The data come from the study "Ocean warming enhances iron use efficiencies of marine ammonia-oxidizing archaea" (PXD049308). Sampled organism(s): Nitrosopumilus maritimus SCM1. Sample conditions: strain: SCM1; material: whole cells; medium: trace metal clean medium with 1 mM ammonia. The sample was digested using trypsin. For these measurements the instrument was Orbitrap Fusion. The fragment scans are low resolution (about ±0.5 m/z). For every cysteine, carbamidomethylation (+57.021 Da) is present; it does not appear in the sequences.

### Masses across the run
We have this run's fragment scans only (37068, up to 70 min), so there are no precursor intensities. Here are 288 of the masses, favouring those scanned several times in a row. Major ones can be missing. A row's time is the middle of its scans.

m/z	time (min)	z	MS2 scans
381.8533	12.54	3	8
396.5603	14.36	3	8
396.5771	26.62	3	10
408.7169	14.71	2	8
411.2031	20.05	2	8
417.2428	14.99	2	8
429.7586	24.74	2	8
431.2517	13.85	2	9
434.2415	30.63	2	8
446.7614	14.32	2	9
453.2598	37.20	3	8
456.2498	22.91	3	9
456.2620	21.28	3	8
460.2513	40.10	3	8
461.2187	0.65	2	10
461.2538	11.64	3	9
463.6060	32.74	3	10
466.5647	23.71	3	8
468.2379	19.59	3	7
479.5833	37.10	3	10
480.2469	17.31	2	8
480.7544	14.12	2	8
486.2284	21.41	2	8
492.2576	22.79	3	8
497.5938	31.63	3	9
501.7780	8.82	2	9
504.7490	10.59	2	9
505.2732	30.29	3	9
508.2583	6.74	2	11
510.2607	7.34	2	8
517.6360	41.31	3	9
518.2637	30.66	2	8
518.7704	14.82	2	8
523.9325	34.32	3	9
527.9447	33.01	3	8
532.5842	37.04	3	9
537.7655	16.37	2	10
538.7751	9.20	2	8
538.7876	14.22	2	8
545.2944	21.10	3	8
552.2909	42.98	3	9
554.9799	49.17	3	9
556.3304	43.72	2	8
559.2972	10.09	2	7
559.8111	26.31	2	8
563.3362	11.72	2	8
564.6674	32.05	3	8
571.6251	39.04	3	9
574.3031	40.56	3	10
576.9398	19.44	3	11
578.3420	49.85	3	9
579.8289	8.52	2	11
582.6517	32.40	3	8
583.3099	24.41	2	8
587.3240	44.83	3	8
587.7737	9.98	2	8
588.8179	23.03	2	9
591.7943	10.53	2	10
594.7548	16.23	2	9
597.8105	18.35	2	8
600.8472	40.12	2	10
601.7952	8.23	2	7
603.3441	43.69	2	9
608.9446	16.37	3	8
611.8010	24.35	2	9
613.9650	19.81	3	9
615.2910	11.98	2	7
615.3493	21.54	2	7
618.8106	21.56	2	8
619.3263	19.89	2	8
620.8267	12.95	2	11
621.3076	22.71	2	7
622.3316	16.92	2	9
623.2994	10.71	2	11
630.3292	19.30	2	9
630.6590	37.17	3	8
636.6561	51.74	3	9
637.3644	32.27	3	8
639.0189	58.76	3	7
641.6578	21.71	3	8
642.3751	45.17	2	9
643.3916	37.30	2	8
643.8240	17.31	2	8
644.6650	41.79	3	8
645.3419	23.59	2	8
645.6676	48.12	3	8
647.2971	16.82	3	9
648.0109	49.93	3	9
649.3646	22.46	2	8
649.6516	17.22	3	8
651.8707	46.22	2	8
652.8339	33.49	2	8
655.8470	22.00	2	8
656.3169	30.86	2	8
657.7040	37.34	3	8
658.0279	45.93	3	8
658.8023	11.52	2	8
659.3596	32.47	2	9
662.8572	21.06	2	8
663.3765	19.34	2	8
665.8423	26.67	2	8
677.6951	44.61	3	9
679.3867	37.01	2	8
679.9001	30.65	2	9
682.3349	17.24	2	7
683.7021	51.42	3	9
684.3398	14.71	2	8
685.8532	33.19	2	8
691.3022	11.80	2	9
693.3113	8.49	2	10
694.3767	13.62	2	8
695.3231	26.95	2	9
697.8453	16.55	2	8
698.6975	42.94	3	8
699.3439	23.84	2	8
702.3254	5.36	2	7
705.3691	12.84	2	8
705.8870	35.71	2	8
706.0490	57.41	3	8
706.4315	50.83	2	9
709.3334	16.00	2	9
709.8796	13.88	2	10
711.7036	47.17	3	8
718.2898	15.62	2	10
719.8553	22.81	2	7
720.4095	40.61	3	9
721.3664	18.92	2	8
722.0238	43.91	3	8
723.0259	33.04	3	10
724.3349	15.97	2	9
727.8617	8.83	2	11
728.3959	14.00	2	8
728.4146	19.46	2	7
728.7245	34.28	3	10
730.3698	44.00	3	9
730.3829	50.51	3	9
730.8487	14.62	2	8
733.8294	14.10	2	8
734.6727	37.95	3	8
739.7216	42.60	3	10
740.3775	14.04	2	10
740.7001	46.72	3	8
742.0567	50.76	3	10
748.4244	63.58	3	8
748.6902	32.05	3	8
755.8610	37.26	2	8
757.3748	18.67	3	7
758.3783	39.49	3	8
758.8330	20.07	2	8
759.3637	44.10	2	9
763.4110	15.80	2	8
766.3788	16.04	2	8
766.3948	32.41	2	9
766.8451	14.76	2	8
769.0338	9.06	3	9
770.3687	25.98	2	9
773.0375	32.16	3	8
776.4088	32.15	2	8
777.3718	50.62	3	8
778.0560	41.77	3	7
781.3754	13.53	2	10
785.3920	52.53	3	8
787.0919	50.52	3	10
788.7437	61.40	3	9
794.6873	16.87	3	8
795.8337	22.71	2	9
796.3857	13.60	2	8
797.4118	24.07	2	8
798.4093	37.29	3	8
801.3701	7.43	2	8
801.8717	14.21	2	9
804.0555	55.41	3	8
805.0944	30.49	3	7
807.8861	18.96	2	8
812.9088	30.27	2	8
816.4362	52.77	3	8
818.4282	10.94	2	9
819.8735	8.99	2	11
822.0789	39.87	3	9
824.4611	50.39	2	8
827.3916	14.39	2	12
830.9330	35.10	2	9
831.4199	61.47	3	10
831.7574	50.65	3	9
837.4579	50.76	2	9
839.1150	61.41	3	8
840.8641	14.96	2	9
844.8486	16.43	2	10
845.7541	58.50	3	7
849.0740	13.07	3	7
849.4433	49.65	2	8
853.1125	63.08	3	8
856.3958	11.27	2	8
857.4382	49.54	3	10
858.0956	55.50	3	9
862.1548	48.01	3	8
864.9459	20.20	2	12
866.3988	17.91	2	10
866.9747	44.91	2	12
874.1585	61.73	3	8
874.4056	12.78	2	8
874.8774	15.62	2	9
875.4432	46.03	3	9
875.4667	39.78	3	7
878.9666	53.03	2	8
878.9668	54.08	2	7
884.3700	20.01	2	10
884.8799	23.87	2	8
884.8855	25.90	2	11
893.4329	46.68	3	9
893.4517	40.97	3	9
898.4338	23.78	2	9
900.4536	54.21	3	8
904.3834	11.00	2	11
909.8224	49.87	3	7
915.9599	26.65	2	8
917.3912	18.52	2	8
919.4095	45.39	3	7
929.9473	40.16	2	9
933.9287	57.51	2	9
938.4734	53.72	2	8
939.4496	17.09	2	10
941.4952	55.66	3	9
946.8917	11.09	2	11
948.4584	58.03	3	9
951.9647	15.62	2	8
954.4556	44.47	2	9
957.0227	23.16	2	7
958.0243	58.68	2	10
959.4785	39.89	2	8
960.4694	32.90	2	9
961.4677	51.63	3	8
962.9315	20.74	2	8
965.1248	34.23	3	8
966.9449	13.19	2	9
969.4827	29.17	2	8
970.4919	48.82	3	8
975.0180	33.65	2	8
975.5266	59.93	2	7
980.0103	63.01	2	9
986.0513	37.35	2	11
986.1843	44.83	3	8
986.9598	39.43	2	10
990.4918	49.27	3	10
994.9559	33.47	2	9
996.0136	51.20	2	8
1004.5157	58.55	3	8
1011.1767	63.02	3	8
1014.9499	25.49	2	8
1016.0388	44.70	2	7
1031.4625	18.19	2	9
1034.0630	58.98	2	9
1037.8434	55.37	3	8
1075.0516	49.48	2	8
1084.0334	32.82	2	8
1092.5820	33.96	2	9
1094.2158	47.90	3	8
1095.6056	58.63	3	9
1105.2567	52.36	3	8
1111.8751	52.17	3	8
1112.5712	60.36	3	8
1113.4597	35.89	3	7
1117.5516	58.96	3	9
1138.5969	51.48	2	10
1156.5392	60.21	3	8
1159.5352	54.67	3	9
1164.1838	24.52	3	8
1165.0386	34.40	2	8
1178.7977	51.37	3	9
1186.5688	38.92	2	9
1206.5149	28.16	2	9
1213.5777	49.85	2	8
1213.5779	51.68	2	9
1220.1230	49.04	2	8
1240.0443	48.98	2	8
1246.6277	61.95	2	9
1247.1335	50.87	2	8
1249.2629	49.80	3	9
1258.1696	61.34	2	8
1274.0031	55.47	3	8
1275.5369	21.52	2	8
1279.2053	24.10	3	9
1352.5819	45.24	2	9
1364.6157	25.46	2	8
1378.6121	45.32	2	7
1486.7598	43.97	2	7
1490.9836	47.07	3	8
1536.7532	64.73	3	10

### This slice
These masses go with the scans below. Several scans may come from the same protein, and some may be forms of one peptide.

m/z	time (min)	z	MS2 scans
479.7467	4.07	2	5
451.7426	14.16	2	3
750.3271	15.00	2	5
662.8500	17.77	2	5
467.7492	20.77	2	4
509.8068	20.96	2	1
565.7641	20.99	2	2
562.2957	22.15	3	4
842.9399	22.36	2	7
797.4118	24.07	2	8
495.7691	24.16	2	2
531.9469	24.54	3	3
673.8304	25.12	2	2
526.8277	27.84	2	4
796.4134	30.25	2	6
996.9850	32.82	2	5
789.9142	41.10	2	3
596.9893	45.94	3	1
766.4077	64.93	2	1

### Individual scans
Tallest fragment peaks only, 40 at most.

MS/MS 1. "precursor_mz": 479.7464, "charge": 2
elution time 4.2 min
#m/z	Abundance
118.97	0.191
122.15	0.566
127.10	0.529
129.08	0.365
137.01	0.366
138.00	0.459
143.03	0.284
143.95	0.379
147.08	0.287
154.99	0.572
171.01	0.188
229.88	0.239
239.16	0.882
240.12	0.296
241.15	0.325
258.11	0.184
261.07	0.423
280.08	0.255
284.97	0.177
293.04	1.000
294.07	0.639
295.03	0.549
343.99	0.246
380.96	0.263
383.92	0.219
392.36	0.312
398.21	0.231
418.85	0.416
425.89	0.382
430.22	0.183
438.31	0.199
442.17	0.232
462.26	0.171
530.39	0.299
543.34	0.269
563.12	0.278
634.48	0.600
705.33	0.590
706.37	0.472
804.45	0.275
Sequence: GPVAAEASEK (confident)
From: Large ribosomal subunit protein uL14 (rpl14, A9A5I5)
Peak identities: 147.08 (y1), 563.12 (y5), 634.48 (y6), 705.33 (y7), 804.45 (y8), 154.99 (b2), 129.08 (y1-H2O), 258.11 (y2-H2O), 137.01 (b2-H2O), 127.10 (a2)

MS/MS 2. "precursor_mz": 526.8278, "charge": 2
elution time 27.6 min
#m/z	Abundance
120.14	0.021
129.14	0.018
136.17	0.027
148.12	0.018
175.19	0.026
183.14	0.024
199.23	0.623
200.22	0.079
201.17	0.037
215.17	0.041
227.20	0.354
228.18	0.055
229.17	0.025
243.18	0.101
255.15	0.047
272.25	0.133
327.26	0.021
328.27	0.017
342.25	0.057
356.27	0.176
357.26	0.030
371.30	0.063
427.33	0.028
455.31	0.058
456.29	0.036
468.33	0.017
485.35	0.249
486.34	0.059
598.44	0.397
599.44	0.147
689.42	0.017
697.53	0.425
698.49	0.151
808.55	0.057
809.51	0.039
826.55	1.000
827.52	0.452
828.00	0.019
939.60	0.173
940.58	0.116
Sequence: ILEVINVPR (confident)
From: Large ribosomal subunit protein uL14 (rpl14, A9A5I5)
Peak identities: 175.19 (y1), 272.25 (y2), 371.30 (y3), 485.35 (y4), 243.18 (y4²⁺), 598.44 (y5), 697.53 (y6), 826.55 (y7), 939.60 (y8), 227.20 (b2), 356.27 (b3), 455.31 (b4), 255.15 (y2-NH3), 468.33 (y4-NH3), 808.55 (y7-H2O), 199.23 (a2), 427.33 (a4), 357.26 (b3 iso1), 486.34 (y4 iso1), 599.44 (y5 iso1), 698.49 (y6 iso1), 827.52 (y7 iso1), 940.58 (y8 iso1)

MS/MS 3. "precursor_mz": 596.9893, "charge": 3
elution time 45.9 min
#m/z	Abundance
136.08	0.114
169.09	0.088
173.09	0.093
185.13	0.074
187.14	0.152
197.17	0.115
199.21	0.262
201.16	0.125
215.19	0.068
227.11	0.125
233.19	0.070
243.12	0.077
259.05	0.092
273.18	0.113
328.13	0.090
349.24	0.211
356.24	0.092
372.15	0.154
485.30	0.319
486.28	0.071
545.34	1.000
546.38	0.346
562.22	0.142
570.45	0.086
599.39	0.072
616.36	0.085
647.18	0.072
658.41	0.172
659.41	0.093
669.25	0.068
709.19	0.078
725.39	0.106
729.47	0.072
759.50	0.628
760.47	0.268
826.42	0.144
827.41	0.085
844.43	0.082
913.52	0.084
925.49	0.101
Sequence: IIEEIMDSVTIPVMAK (confident)
From: pyridoxal 5'-phosphate synthase (glutamine hydrolyzing) (Nmar_1479, A9A4S1)
Peak identities: 349.24 (y3), 545.34 (y5), 273.18 (y5²⁺), 658.41 (y6), 759.50 (y7), 227.11 (b2), 356.24 (b3), 485.30 (b4), 243.12 (b4²⁺), 729.47 (b6), 844.43 (b7), 201.16 (y2-NH3), 826.42 (b7-H2O), 199.21 (a2), 486.28 (b4 iso1), 546.38 (y5 iso1), 659.41 (y6 iso1), 760.47 (y7 iso1), 827.41 (b7-H2O iso1)

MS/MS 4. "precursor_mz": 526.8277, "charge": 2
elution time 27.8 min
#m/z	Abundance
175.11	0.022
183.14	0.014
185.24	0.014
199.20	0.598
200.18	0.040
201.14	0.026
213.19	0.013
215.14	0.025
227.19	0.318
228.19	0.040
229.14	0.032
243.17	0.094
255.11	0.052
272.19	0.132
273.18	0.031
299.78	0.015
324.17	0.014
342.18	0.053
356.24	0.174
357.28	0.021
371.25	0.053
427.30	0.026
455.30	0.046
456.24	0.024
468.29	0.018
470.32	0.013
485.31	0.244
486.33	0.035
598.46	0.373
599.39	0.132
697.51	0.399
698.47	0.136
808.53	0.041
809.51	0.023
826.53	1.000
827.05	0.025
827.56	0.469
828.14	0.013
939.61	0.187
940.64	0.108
The same precursor as scan 2 and at about the same time. The peaks in common include scan 2's y2, y3, y4, y4²⁺, y5, y6, y7 and y8.
Sequence: ILEVINVPR (confident)
From: Large ribosomal subunit protein uL14 (rpl14, A9A5I5)
Peak identities: 175.11 (y1), 272.19 (y2), 371.25 (y3), 485.31 (y4), 243.17 (y4²⁺), 598.46 (y5), 697.51 (y6), 826.53 (y7), 939.61 (y8), 227.19 (b2), 356.24 (b3), 455.30 (b4), 255.11 (y2-NH3), 468.29 (y4-NH3), 808.53 (y7-H2O), 199.20 (a2), 427.30 (a4), 357.28 (b3 iso1), 486.33 (y4 iso1), 599.39 (y5 iso1), 698.47 (y6 iso1), 940.64 (y8 iso1)

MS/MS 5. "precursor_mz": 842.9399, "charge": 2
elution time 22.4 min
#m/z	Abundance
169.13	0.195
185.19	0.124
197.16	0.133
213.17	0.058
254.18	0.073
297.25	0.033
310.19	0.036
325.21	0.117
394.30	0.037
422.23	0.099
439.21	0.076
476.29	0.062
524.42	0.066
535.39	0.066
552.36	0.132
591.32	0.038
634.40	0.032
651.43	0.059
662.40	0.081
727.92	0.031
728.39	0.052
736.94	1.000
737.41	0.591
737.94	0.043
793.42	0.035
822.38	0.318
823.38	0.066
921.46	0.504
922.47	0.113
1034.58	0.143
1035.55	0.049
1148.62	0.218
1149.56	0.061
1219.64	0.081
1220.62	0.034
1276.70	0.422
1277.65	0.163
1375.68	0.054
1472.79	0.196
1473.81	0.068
Sequence: VIPVGANIVCADNSGAK (confident)
From: Large ribosomal subunit protein uL14 (rpl14, A9A5I5)
Peak identities: 476.29 (y5), 591.32 (y6), 662.40 (y7), 822.38 (y8), 921.46 (y9), 1034.58 (y10), 1148.62 (y11), 1219.64 (y12), 1276.70 (y13), 1375.68 (y14), 1472.79 (y15), 736.94 (y15²⁺), 793.42 (y16²⁺), 213.17 (b2), 310.19 (b3), 651.43 (b7), 727.92 (y15-H2O²⁺), 634.40 (b7-NH3), 185.19 (a2), 823.38 (y8 iso1), 922.47 (y9 iso1), 1035.55 (y10 iso1), 1149.56 (y11 iso1), 1220.62 (y12 iso1), 1277.65 (y13 iso1), 1473.81 (y15 iso1)

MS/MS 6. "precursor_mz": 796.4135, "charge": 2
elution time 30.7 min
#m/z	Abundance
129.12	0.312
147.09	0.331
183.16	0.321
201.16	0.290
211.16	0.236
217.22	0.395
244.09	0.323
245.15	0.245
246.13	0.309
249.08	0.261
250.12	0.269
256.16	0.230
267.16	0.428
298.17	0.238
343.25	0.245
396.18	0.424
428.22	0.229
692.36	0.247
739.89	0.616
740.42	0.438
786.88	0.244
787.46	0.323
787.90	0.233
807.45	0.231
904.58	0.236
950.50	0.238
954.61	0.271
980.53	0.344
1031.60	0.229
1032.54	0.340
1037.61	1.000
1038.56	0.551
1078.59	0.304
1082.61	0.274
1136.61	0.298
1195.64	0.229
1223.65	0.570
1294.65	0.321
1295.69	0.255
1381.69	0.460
Sequence: LPSASVGDFCNVVVK (confident)
From: Large ribosomal subunit protein uL14 (rpl14, A9A5I5)
Peak identities: 147.09 (y1), 246.13 (y2), 980.53 (y8), 1037.61 (y9), 1136.61 (y10), 1223.65 (y11), 1294.65 (y12), 1381.69 (y13), 739.89 (y14²⁺), 211.16 (b2), 298.17 (b3), 129.12 (y1-H2O), 183.16 (a2), 428.22 (a5), 787.46 (parent-H2O²⁺), 1038.56 (y9 iso1), 1295.69 (y12 iso1)

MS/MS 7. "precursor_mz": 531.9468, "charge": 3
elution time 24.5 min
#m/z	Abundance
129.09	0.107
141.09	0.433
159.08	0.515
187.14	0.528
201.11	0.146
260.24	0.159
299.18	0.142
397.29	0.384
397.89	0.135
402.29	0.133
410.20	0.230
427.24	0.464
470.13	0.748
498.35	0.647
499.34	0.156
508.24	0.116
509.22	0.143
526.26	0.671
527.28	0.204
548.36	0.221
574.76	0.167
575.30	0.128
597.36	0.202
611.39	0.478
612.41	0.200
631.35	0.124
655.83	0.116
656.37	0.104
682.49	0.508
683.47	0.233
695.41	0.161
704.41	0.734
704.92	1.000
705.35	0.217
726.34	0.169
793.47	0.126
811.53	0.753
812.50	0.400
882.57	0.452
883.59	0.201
Sequence: GEPGTGNVAEAITHIK (confident)
From: pyridoxal 5'-phosphate synthase (glutamine hydrolyzing) (Nmar_1479, A9A4S1)
Peak identities: 260.24 (y2), 397.29 (y3), 498.35 (y4), 611.39 (y5), 682.49 (y6), 811.53 (y7), 882.57 (y8), 548.36 (y10²⁺), 655.83 (y13²⁺), 704.41 (y14²⁺), 470.13 (y14³⁺), 187.14 (b2), 129.09 (y1-H2O), 793.47 (y7-H2O), 159.08 (a2), 695.41 (y14-H2O²⁺ or b8-NH3), 526.26 (parent-H2O³⁺), 612.41 (y5 iso1), 683.47 (y6 iso1), 812.50 (y7 iso1), 883.59 (y8 iso1)

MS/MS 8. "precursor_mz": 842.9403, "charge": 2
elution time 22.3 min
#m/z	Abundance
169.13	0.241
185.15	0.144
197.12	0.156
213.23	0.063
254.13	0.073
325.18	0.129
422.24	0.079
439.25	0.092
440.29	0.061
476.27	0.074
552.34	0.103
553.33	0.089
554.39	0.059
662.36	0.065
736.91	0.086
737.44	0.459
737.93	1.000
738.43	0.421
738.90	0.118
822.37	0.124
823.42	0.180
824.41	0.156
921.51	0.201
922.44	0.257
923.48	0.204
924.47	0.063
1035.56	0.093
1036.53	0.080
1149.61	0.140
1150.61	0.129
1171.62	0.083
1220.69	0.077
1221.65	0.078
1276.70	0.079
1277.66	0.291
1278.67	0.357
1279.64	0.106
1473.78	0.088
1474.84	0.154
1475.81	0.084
Same precursor as scan 5 and at about the same time. Recurring here: scan 5's b2, y5, y7, y8, y9, y13 and y15²⁺.
Sequence: VIPVGANIVCADNSGAK (fairly confident)
From: Large ribosomal subunit protein uL14 (rpl14, A9A5I5)
Peak identities: 476.27 (y5), 662.36 (y7), 822.37 (y8), 921.51 (y9), 1276.70 (y13), 736.91 (y15²⁺), 213.23 (b2), 185.15 (a2)

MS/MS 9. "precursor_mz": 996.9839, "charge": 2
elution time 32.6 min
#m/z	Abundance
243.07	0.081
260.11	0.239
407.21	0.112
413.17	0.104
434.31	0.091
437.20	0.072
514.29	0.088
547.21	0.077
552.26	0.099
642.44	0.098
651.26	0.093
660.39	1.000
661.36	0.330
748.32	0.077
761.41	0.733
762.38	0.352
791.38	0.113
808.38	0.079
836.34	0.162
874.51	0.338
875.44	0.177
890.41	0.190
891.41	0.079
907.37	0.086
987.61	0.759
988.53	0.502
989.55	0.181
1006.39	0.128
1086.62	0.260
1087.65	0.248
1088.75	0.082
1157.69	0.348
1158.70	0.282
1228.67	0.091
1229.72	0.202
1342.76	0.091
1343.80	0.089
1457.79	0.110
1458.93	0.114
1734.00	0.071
Sequence: VCFEDNAAVLITPEGETK (confident)
From: Large ribosomal subunit protein uL14 (rpl14, A9A5I5)
Peak identities: 434.31 (y4), 660.39 (y6), 761.41 (y7), 874.51 (y8), 987.61 (y9), 1086.62 (y10), 1157.69 (y11), 1228.67 (y12), 1342.76 (y13), 1457.79 (y14), 1734.00 (y16), 260.11 (b2), 407.21 (b3), 651.26 (b5), 836.34 (b7), 907.37 (b8), 1006.39 (b9), 642.44 (y6-H2O), 243.07 (b2-NH3), 748.32 (b6-NH3), 890.41 (b8-NH3), 808.38 (a7), 661.36 (y6 iso1), 762.38 (y7 iso1), 875.44 (y8 iso1), 891.41 (b8-NH3 iso1), 1158.70 (y11 iso1), 1343.80 (y13 iso1), 1458.93 (y14 iso1)

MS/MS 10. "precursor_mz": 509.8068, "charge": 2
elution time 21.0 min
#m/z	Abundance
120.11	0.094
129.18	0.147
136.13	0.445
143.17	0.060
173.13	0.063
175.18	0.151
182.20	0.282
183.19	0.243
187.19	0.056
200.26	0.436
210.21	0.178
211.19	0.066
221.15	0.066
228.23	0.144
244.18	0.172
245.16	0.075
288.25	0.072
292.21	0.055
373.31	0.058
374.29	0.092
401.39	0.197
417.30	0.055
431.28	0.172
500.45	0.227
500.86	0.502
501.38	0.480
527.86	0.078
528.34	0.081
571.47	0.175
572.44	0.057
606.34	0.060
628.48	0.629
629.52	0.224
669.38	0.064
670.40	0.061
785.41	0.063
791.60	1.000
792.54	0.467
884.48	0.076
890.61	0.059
Sequence: QVYGAVIIR (confident)
From: Large ribosomal subunit protein uL14 (rpl14, A9A5I5)
Peak identities: 175.18 (y1), 288.25 (y2), 401.39 (y3), 500.45 (y4), 571.47 (y5), 628.48 (y6), 791.60 (y7), 890.61 (y8), 228.23 (b2), 210.21 (b2-H2O), 373.31 (b3-H2O), 374.29 (b3-NH3), 431.28 (b4-NH3), 200.26 (a2), 500.86 (parent-H2O²⁺), 136.13 (Imm-Y), 572.44 (y5 iso1), 629.52 (y6 iso1), 792.54 (y7 iso1)

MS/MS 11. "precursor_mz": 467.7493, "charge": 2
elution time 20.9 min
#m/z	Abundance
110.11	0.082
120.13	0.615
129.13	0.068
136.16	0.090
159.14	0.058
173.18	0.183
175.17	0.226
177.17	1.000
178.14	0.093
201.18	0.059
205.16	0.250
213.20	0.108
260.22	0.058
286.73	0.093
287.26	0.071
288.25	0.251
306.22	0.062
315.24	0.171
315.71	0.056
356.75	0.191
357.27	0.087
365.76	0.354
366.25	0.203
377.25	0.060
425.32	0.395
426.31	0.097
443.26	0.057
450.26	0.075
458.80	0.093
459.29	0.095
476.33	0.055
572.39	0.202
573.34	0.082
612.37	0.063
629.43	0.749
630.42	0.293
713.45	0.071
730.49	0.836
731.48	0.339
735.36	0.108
Sequence: GFTGFHIR (confident)
From: Small ribosomal subunit protein uS11 (rps11, A9A3T4)
Peak identities: 175.17 (y1), 288.25 (y2), 425.32 (y3), 572.39 (y4), 286.73 (y4²⁺), 629.43 (y5), 730.49 (y6), 365.76 (y6²⁺), 205.16 (b2), 306.22 (b3), 612.37 (y5-NH3), 713.45 (y6-NH3), 356.75 (y6-H2O²⁺), 177.17 (a2), 315.24 (y5²⁺ or b6-H2O²⁺), 458.80 (parent-H2O²⁺), 110.11 (Imm-H), 120.13 (Imm-F), 426.31 (y3 iso1), 573.34 (y4 iso1), 630.42 (y5 iso1), 731.48 (y6 iso1)

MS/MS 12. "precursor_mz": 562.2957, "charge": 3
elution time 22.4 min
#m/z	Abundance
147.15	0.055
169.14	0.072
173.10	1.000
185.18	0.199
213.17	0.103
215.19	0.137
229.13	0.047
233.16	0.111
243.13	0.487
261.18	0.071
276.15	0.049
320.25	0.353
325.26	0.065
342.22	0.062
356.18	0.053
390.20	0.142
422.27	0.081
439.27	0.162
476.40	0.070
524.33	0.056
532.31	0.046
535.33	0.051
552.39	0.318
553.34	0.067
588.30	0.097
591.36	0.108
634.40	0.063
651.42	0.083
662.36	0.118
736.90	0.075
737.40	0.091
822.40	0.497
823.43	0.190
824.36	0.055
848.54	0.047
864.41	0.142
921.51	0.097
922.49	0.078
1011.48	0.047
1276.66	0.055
The same neutral mass as scan 5, at another charge and at about the same time. The peaks in common include that scan's b7, y5, y6, y7, y8, y9, y13 and y15²⁺.
Sequence: VIPVGANIVCADNSGAK (confident)
From: Large ribosomal subunit protein uL14 (rpl14, A9A5I5)
Peak identities: 147.15 (y1), 476.40 (y5), 591.36 (y6), 662.36 (y7), 822.40 (y8), 921.51 (y9), 1276.66 (y13), 736.90 (y15²⁺), 213.17 (b2), 651.42 (b7), 634.40 (b7-NH3), 185.18 (a2), 823.43 (y8 iso1)

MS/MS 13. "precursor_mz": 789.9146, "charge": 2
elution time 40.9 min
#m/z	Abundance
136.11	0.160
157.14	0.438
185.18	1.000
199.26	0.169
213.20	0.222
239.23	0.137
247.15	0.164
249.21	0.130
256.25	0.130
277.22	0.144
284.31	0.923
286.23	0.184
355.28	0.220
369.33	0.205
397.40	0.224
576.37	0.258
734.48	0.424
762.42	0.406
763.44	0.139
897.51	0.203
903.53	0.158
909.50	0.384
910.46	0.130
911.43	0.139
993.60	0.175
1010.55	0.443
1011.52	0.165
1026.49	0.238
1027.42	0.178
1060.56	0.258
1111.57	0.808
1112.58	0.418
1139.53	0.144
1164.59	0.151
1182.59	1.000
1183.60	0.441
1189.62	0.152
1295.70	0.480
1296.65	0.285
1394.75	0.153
Sequence: AIVLATTFWNEADK (confident)
From: pyridoxal 5'-phosphate synthase (glutamine hydrolyzing) (Nmar_1479, A9A4S1)
Peak identities: 576.37 (y5), 762.42 (y6), 909.50 (y7), 1010.55 (y8), 1111.57 (y9), 1182.59 (y10), 1295.70 (y11), 1394.75 (y12), 185.18 (b2), 284.31 (b3), 397.40 (b4), 993.60 (y8-NH3), 1164.59 (y10-H2O), 157.14 (a2), 256.25 (a3), 369.33 (a4), 763.44 (y6 iso1), 910.46 (y7 iso1), 1011.52 (y8 iso1), 1112.58 (y9 iso1), 1183.60 (y10 iso1), 1296.65 (y11 iso1)

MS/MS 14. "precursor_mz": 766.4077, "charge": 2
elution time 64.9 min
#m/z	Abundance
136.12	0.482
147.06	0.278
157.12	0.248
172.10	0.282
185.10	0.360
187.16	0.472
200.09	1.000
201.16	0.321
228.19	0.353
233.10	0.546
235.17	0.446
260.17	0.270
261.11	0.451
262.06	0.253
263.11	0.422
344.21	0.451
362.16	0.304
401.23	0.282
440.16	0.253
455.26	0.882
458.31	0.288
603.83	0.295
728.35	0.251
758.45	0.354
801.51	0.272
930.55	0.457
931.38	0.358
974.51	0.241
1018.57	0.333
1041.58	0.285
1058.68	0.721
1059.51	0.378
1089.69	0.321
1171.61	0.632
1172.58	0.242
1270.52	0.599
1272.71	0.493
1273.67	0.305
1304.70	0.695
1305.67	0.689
Sequence: IAEEAGAVSVMVLDK (fairly confident)
From: pyridoxal 5'-phosphate synthase (glutamine hydrolyzing) (Nmar_1479, A9A4S1)
Peak identities: 147.06 (y1), 1018.57 (y10), 1089.69 (y11), 185.10 (b2), 1058.68 (b11), 1270.52 (b13), 157.12 (a2), 1059.51 (b11 iso1)

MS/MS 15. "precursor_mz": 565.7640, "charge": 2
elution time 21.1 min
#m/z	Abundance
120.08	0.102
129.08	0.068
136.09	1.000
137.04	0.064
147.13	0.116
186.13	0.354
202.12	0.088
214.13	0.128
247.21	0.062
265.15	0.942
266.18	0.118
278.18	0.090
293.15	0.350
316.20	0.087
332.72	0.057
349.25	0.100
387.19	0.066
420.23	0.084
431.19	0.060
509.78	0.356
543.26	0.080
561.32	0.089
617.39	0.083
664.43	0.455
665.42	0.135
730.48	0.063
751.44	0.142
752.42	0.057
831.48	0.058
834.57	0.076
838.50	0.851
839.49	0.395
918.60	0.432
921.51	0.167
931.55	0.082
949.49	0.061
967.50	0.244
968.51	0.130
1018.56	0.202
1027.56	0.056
Sequence: YESSPFAAMK (confident)
From: Small ribosomal subunit protein uS11 (rps11, A9A3T4)
Peak identities: 147.13 (y1), 278.18 (y2), 349.25 (y3), 420.23 (y4), 664.43 (y6), 332.72 (y6²⁺), 751.44 (y7), 838.50 (y8), 967.50 (y9), 293.15 (b2), 129.08 (y1-H2O), 949.49 (y9-H2O), 265.15 (a2), 120.08 (Imm-F), 665.42 (y6 iso1), 752.42 (y7 iso1), 839.49 (y8 iso1), 968.51 (y9 iso1)

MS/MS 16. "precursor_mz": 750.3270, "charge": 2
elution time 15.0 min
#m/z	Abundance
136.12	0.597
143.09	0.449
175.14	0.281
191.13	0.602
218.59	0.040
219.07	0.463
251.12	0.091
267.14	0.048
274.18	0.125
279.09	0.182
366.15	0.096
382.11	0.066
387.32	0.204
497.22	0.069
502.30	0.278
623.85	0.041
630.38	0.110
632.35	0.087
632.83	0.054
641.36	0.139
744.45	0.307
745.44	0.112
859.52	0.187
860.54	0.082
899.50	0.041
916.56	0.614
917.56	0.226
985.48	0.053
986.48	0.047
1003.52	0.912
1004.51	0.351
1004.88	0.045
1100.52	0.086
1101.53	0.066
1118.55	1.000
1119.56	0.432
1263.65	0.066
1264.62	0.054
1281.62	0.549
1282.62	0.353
Sequence: SMYDSGDNQDLVR (confident)
From: pyridoxal 5'-phosphate synthase (glutamine hydrolyzing) (Nmar_1479, A9A4S1)
Peak identities: 175.14 (y1), 274.18 (y2), 387.32 (y3), 502.30 (y4), 630.38 (y5), 744.45 (y6), 859.52 (y7), 916.56 (y8), 1003.52 (y9), 1118.55 (y10), 1281.62 (y11), 219.07 (b2), 382.11 (b3), 497.22 (b4), 899.50 (y8-NH3), 985.48 (y9-H2O), 1100.52 (y10-H2O), 1263.65 (y11-H2O), 632.35 (y11-H2O²⁺), 191.13 (a2), 641.36 (b6 or y11²⁺), 136.12 (Imm-Y), 745.44 (y6 iso1), 860.54 (y7 iso1), 917.56 (y8 iso1), 1004.51 (y9 iso1), 1119.56 (y10 iso1), 1282.62 (y11 iso1)

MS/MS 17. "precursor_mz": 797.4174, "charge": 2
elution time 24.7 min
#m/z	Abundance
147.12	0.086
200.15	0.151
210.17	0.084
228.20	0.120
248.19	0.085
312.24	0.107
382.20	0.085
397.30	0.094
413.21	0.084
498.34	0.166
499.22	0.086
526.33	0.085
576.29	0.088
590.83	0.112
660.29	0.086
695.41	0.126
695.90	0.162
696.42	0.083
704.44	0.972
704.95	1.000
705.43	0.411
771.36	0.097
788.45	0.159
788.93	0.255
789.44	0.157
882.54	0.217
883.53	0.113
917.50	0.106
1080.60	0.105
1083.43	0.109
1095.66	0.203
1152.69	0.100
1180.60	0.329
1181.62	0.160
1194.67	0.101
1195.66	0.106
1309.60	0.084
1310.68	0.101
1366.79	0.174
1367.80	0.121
The same neutral mass as scan 7, at another charge and at about the same time. Recurring here: scan 7's y3, y4, y8 and y14²⁺.
Sequence: GEPGTGNVAEAITHIK (confident)
From: pyridoxal 5'-phosphate synthase (glutamine hydrolyzing) (Nmar_1479, A9A4S1)
Peak identities: 147.12 (y1), 397.30 (y3), 498.34 (y4), 882.54 (y8), 1095.66 (y10), 1152.69 (y11), 1310.68 (y13), 704.44 (y14²⁺), 1180.60 (b13-NH3), 695.41 (b8-NH3 or y14-H2O²⁺), 788.45 (parent-H2O²⁺), 883.53 (y8 iso1), 1181.62 (b13-NH3 iso1)

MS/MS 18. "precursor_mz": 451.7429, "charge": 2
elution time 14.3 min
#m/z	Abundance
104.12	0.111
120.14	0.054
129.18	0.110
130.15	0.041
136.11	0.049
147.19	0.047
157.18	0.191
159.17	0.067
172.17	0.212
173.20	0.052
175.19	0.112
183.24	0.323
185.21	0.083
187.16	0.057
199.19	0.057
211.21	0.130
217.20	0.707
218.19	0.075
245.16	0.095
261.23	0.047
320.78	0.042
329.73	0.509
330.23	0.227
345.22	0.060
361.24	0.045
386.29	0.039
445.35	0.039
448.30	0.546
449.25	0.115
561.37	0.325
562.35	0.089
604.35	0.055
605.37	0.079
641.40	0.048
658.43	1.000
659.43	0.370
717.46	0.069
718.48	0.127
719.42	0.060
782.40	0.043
Sequence: MLPLSGER (confident)
From: pyridoxal 5'-phosphate synthase (glutamine hydrolyzing) (Nmar_1479, A9A4S1)
Peak identities: 175.19 (y1), 361.24 (y3), 448.30 (y4), 561.37 (y5), 658.43 (y6), 329.73 (y6²⁺), 386.29 (y7²⁺), 245.16 (b2), 157.18 (y1-H2O), 641.40 (y6-NH3), 320.78 (y6-H2O²⁺), 217.20 (a2), 449.25 (y4 iso1), 562.35 (y5 iso1), 659.43 (y6 iso1)

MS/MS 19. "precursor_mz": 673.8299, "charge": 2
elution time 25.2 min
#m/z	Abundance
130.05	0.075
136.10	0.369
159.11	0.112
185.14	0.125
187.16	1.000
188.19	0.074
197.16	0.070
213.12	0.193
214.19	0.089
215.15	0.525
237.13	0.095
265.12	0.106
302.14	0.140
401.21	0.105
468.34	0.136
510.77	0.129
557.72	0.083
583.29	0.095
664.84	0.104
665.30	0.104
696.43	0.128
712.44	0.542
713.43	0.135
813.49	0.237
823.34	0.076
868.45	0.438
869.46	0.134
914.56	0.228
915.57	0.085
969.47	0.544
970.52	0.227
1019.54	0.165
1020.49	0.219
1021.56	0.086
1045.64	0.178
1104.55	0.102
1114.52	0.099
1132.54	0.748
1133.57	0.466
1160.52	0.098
Sequence: WDMTTPVVNGAR (fairly confident); TLYTGDIDSFSK (doubtful)
From: pyridoxal 5'-phosphate synthase (glutamine hydrolyzing) (Nmar_1479, A9A4S1)
Peak identities, taking the likeliest candidate: 712.44 (y7), 813.49 (y8), 914.56 (y9), 1045.64 (y10), 1160.52 (y11), 302.14 (b2), 664.84 (parent-H2O²⁺), 713.43 (y7 iso1), 915.57 (y9 iso1)

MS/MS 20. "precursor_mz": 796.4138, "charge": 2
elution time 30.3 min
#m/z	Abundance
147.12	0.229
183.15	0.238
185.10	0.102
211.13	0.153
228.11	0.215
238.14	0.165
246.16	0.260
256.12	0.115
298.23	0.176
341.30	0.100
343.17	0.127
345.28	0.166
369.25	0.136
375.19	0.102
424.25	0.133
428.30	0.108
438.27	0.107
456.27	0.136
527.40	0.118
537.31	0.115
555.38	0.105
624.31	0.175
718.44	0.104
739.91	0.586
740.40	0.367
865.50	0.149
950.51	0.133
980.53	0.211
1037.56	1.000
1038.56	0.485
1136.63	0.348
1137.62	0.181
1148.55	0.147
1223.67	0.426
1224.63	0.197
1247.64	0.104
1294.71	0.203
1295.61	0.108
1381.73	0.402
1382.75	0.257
The same precursor as scan 6 and at about the same time. The peaks in common include that scan's y2, y8, y9, y10, y11, y12, y13 and y14²⁺.
Sequence: LPSASVGDFCNVVVK (confident)
From: Large ribosomal subunit protein uL14 (rpl14, A9A5I5)
Peak identities: 147.12 (y1), 246.16 (y2), 345.28 (y3), 718.44 (y6), 865.50 (y7), 980.53 (y8), 1037.56 (y9), 1136.63 (y10), 1223.67 (y11), 1294.71 (y12), 1381.73 (y13), 739.91 (y14²⁺), 211.13 (b2), 298.23 (b3), 369.25 (b4), 456.27 (b5), 555.38 (b6), 1148.55 (b11), 1247.64 (b12), 228.11 (y2-H2O), 438.27 (b5-H2O), 537.31 (b6-H2O), 183.15 (a2), 341.30 (a4), 428.30 (a5), 527.40 (a6), 1038.56 (y9 iso1), 1137.62 (y10 iso1), 1224.63 (y11 iso1), 1295.61 (y12 iso1), 1382.75 (y13 iso1)

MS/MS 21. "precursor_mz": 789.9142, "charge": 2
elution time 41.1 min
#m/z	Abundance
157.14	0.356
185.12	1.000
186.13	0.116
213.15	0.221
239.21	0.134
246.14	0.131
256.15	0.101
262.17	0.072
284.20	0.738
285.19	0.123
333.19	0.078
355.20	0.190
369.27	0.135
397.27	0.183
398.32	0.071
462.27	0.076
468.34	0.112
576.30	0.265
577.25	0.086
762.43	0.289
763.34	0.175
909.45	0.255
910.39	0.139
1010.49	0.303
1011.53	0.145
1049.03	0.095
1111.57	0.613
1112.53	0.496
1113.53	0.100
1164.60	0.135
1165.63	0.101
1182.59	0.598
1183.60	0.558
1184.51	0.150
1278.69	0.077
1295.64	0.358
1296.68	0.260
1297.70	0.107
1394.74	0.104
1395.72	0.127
Same precursor as scan 13 and at about the same time. Recurring here: scan 13's y5, y6, y7, y8, y9, y10, y11 and y12.
Sequence: AIVLATTFWNEADK (confident)
From: pyridoxal 5'-phosphate synthase (glutamine hydrolyzing) (Nmar_1479, A9A4S1)
Peak identities: 262.17 (y2), 333.19 (y3), 462.27 (y4), 576.30 (y5), 762.43 (y6), 909.45 (y7), 1010.49 (y8), 1111.57 (y9), 1182.59 (y10), 1295.64 (y11), 1394.74 (y12), 185.12 (b2), 284.20 (b3), 397.27 (b4), 468.34 (b5), 1164.60 (y10-H2O), 1278.69 (y11-NH3), 157.14 (a2), 256.15 (a3), 369.27 (a4), 577.25 (y5 iso1), 763.34 (y6 iso1), 910.39 (y7 iso1), 1011.53 (y8 iso1), 1112.53 (y9 iso1), 1165.63 (y10-H2O iso1), 1183.60 (y10 iso1), 1296.68 (y11 iso1)

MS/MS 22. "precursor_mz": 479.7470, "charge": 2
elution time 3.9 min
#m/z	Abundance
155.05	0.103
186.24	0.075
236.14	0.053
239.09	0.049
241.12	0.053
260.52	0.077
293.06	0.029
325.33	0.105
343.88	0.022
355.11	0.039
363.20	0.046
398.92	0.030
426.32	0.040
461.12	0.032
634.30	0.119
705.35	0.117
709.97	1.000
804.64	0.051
Same precursor as scan 1 and at about the same time. Recurring here: that scan's b2, y6 and y7.
Sequence: GPVAAEASEK (fairly confident)
From: Large ribosomal subunit protein uL14 (rpl14, A9A5I5)
Peak identities: 363.20 (y3), 634.30 (y6), 705.35 (y7), 155.05 (b2), 325.33 (b4), 236.14 (b3-H2O)

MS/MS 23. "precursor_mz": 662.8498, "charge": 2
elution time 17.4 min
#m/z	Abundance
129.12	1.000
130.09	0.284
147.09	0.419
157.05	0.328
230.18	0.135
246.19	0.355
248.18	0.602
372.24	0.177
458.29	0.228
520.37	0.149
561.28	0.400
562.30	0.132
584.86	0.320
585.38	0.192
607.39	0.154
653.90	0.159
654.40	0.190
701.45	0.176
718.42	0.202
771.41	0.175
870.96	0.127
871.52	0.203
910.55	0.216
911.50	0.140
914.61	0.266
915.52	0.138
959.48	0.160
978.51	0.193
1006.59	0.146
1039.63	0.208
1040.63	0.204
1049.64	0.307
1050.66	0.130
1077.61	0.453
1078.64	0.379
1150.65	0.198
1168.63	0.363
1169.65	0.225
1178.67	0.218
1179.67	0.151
Sequence: GVEEFRPYVTK (confident)
From: Large ribosomal subunit protein uL14 (rpl14, A9A5I5)
Peak identities: 147.09 (y1), 248.18 (y2), 607.39 (y5), 910.55 (y7), 1039.63 (y8), 520.37 (y8²⁺), 1168.63 (y9), 584.86 (y9²⁺), 157.05 (b2), 562.30 (b5), 718.42 (b6), 978.51 (b8), 1077.61 (b9), 1178.67 (b10), 230.18 (y2-H2O), 701.45 (b6-NH3), 129.12 (a2), 1150.65 (y9-H2O or a10), 653.90 (parent-H2O²⁺), 911.50 (y7 iso1), 1078.64 (b9 iso1), 1169.65 (y9 iso1), 1179.67 (b10 iso1)

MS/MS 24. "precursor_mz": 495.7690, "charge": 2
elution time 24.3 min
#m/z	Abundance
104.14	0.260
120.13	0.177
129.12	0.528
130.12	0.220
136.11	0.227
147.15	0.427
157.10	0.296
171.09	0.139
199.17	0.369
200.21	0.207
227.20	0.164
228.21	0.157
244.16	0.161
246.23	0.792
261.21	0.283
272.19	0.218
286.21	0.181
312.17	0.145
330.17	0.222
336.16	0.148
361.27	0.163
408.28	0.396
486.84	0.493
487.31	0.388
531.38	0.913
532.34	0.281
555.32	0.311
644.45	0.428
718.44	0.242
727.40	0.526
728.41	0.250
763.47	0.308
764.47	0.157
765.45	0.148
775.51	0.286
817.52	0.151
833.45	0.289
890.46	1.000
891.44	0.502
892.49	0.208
Sequence: QSMLGLDVK (confident)
From: pyridoxal 5'-phosphate synthase (glutamine hydrolyzing) (Nmar_1479, A9A4S1)
Peak identities: 147.15 (y1), 246.23 (y2), 361.27 (y3), 531.38 (y5), 644.45 (y6), 775.51 (y7), 129.12 (y1-H2O), 199.17 (b2-NH3), 330.17 (b3-NH3), 727.40 (b7-H2O), 486.84 (parent-H2O²⁺), 104.14 (Imm-M), 532.34 (y5 iso1)

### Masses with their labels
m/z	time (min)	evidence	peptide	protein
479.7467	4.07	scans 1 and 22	GPVAAEASEK	rpl14
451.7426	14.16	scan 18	MLPLSGER	pyridoxal 5'-phosphate synthase (glutamine hydrolyzing) (A9A4S1)
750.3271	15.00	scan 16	SMYDSGDNQDLVR	pyridoxal 5'-phosphate synthase (glutamine hydrolyzing) (A9A4S1)
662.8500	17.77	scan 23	GVEEFRPYVTK	rpl14
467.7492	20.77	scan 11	GFTGFHIR	rps11
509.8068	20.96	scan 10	QVYGAVIIR	rpl14
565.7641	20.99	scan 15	YESSPFAAMK	rps11
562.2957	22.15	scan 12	VIPVGANIVCADNSGAK	rpl14
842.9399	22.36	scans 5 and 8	VIPVGANIVCADNSGAK	rpl14
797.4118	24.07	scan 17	GEPGTGNVAEAITHIK	pyridoxal 5'-phosphate synthase (glutamine hydrolyzing) (A9A4S1)
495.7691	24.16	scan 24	QSMLGLDVK	pyridoxal 5'-phosphate synthase (glutamine hydrolyzing) (A9A4S1)
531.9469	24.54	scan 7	GEPGTGNVAEAITHIK	pyridoxal 5'-phosphate synthase (glutamine hydrolyzing) (A9A4S1)
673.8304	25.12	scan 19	WDMTTPVVNGAR	pyridoxal 5'-phosphate synthase (glutamine hydrolyzing) (A9A4S1)
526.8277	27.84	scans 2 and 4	ILEVINVPR	rpl14
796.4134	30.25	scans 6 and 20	LPSASVGDFCNVVVK	rpl14
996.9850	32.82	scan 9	VCFEDNAAVLITPEGETK	rpl14
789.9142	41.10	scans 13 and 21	AIVLATTFWNEADK	pyridoxal 5'-phosphate synthase (glutamine hydrolyzing) (A9A4S1)
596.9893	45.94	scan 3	IIEEIMDSVTIPVMAK	pyridoxal 5'-phosphate synthase (glutamine hydrolyzing) (A9A4S1)
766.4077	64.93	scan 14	IAEEAGAVSVMVLDK	pyridoxal 5'-phosphate synthase (glutamine hydrolyzing) (A9A4S1)

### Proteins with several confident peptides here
- Scans 1, 2, 4, 5, 6, 8, 9, 10, 12, 20, 22 and 23: 7 peptides of Large ribosomal subunit protein uL14 (rpl14, A9A5I5). These scans cover residues 8-44, 52-66, 75-83, 96-113 and 119-128 of its 140 residues.
- Scans 3, 7, 13, 14, 16, 17, 18, 19, 21 and 24: 8 peptides of pyridoxal 5'-phosphate synthase (glutamine hydrolyzing) (Nmar_1479, A9A4S1). These scans cover residues 1-8, 55-69, 88-103, 141-152, 172-187, 198-210, 276-289 and 301-309 of its 322 residues.
- Scans 11 and 15: 2 peptides of Small ribosomal subunit protein uS11 (rps11, A9A3T4). These scans cover residues 24-33 and 46-53 of its 108 residues.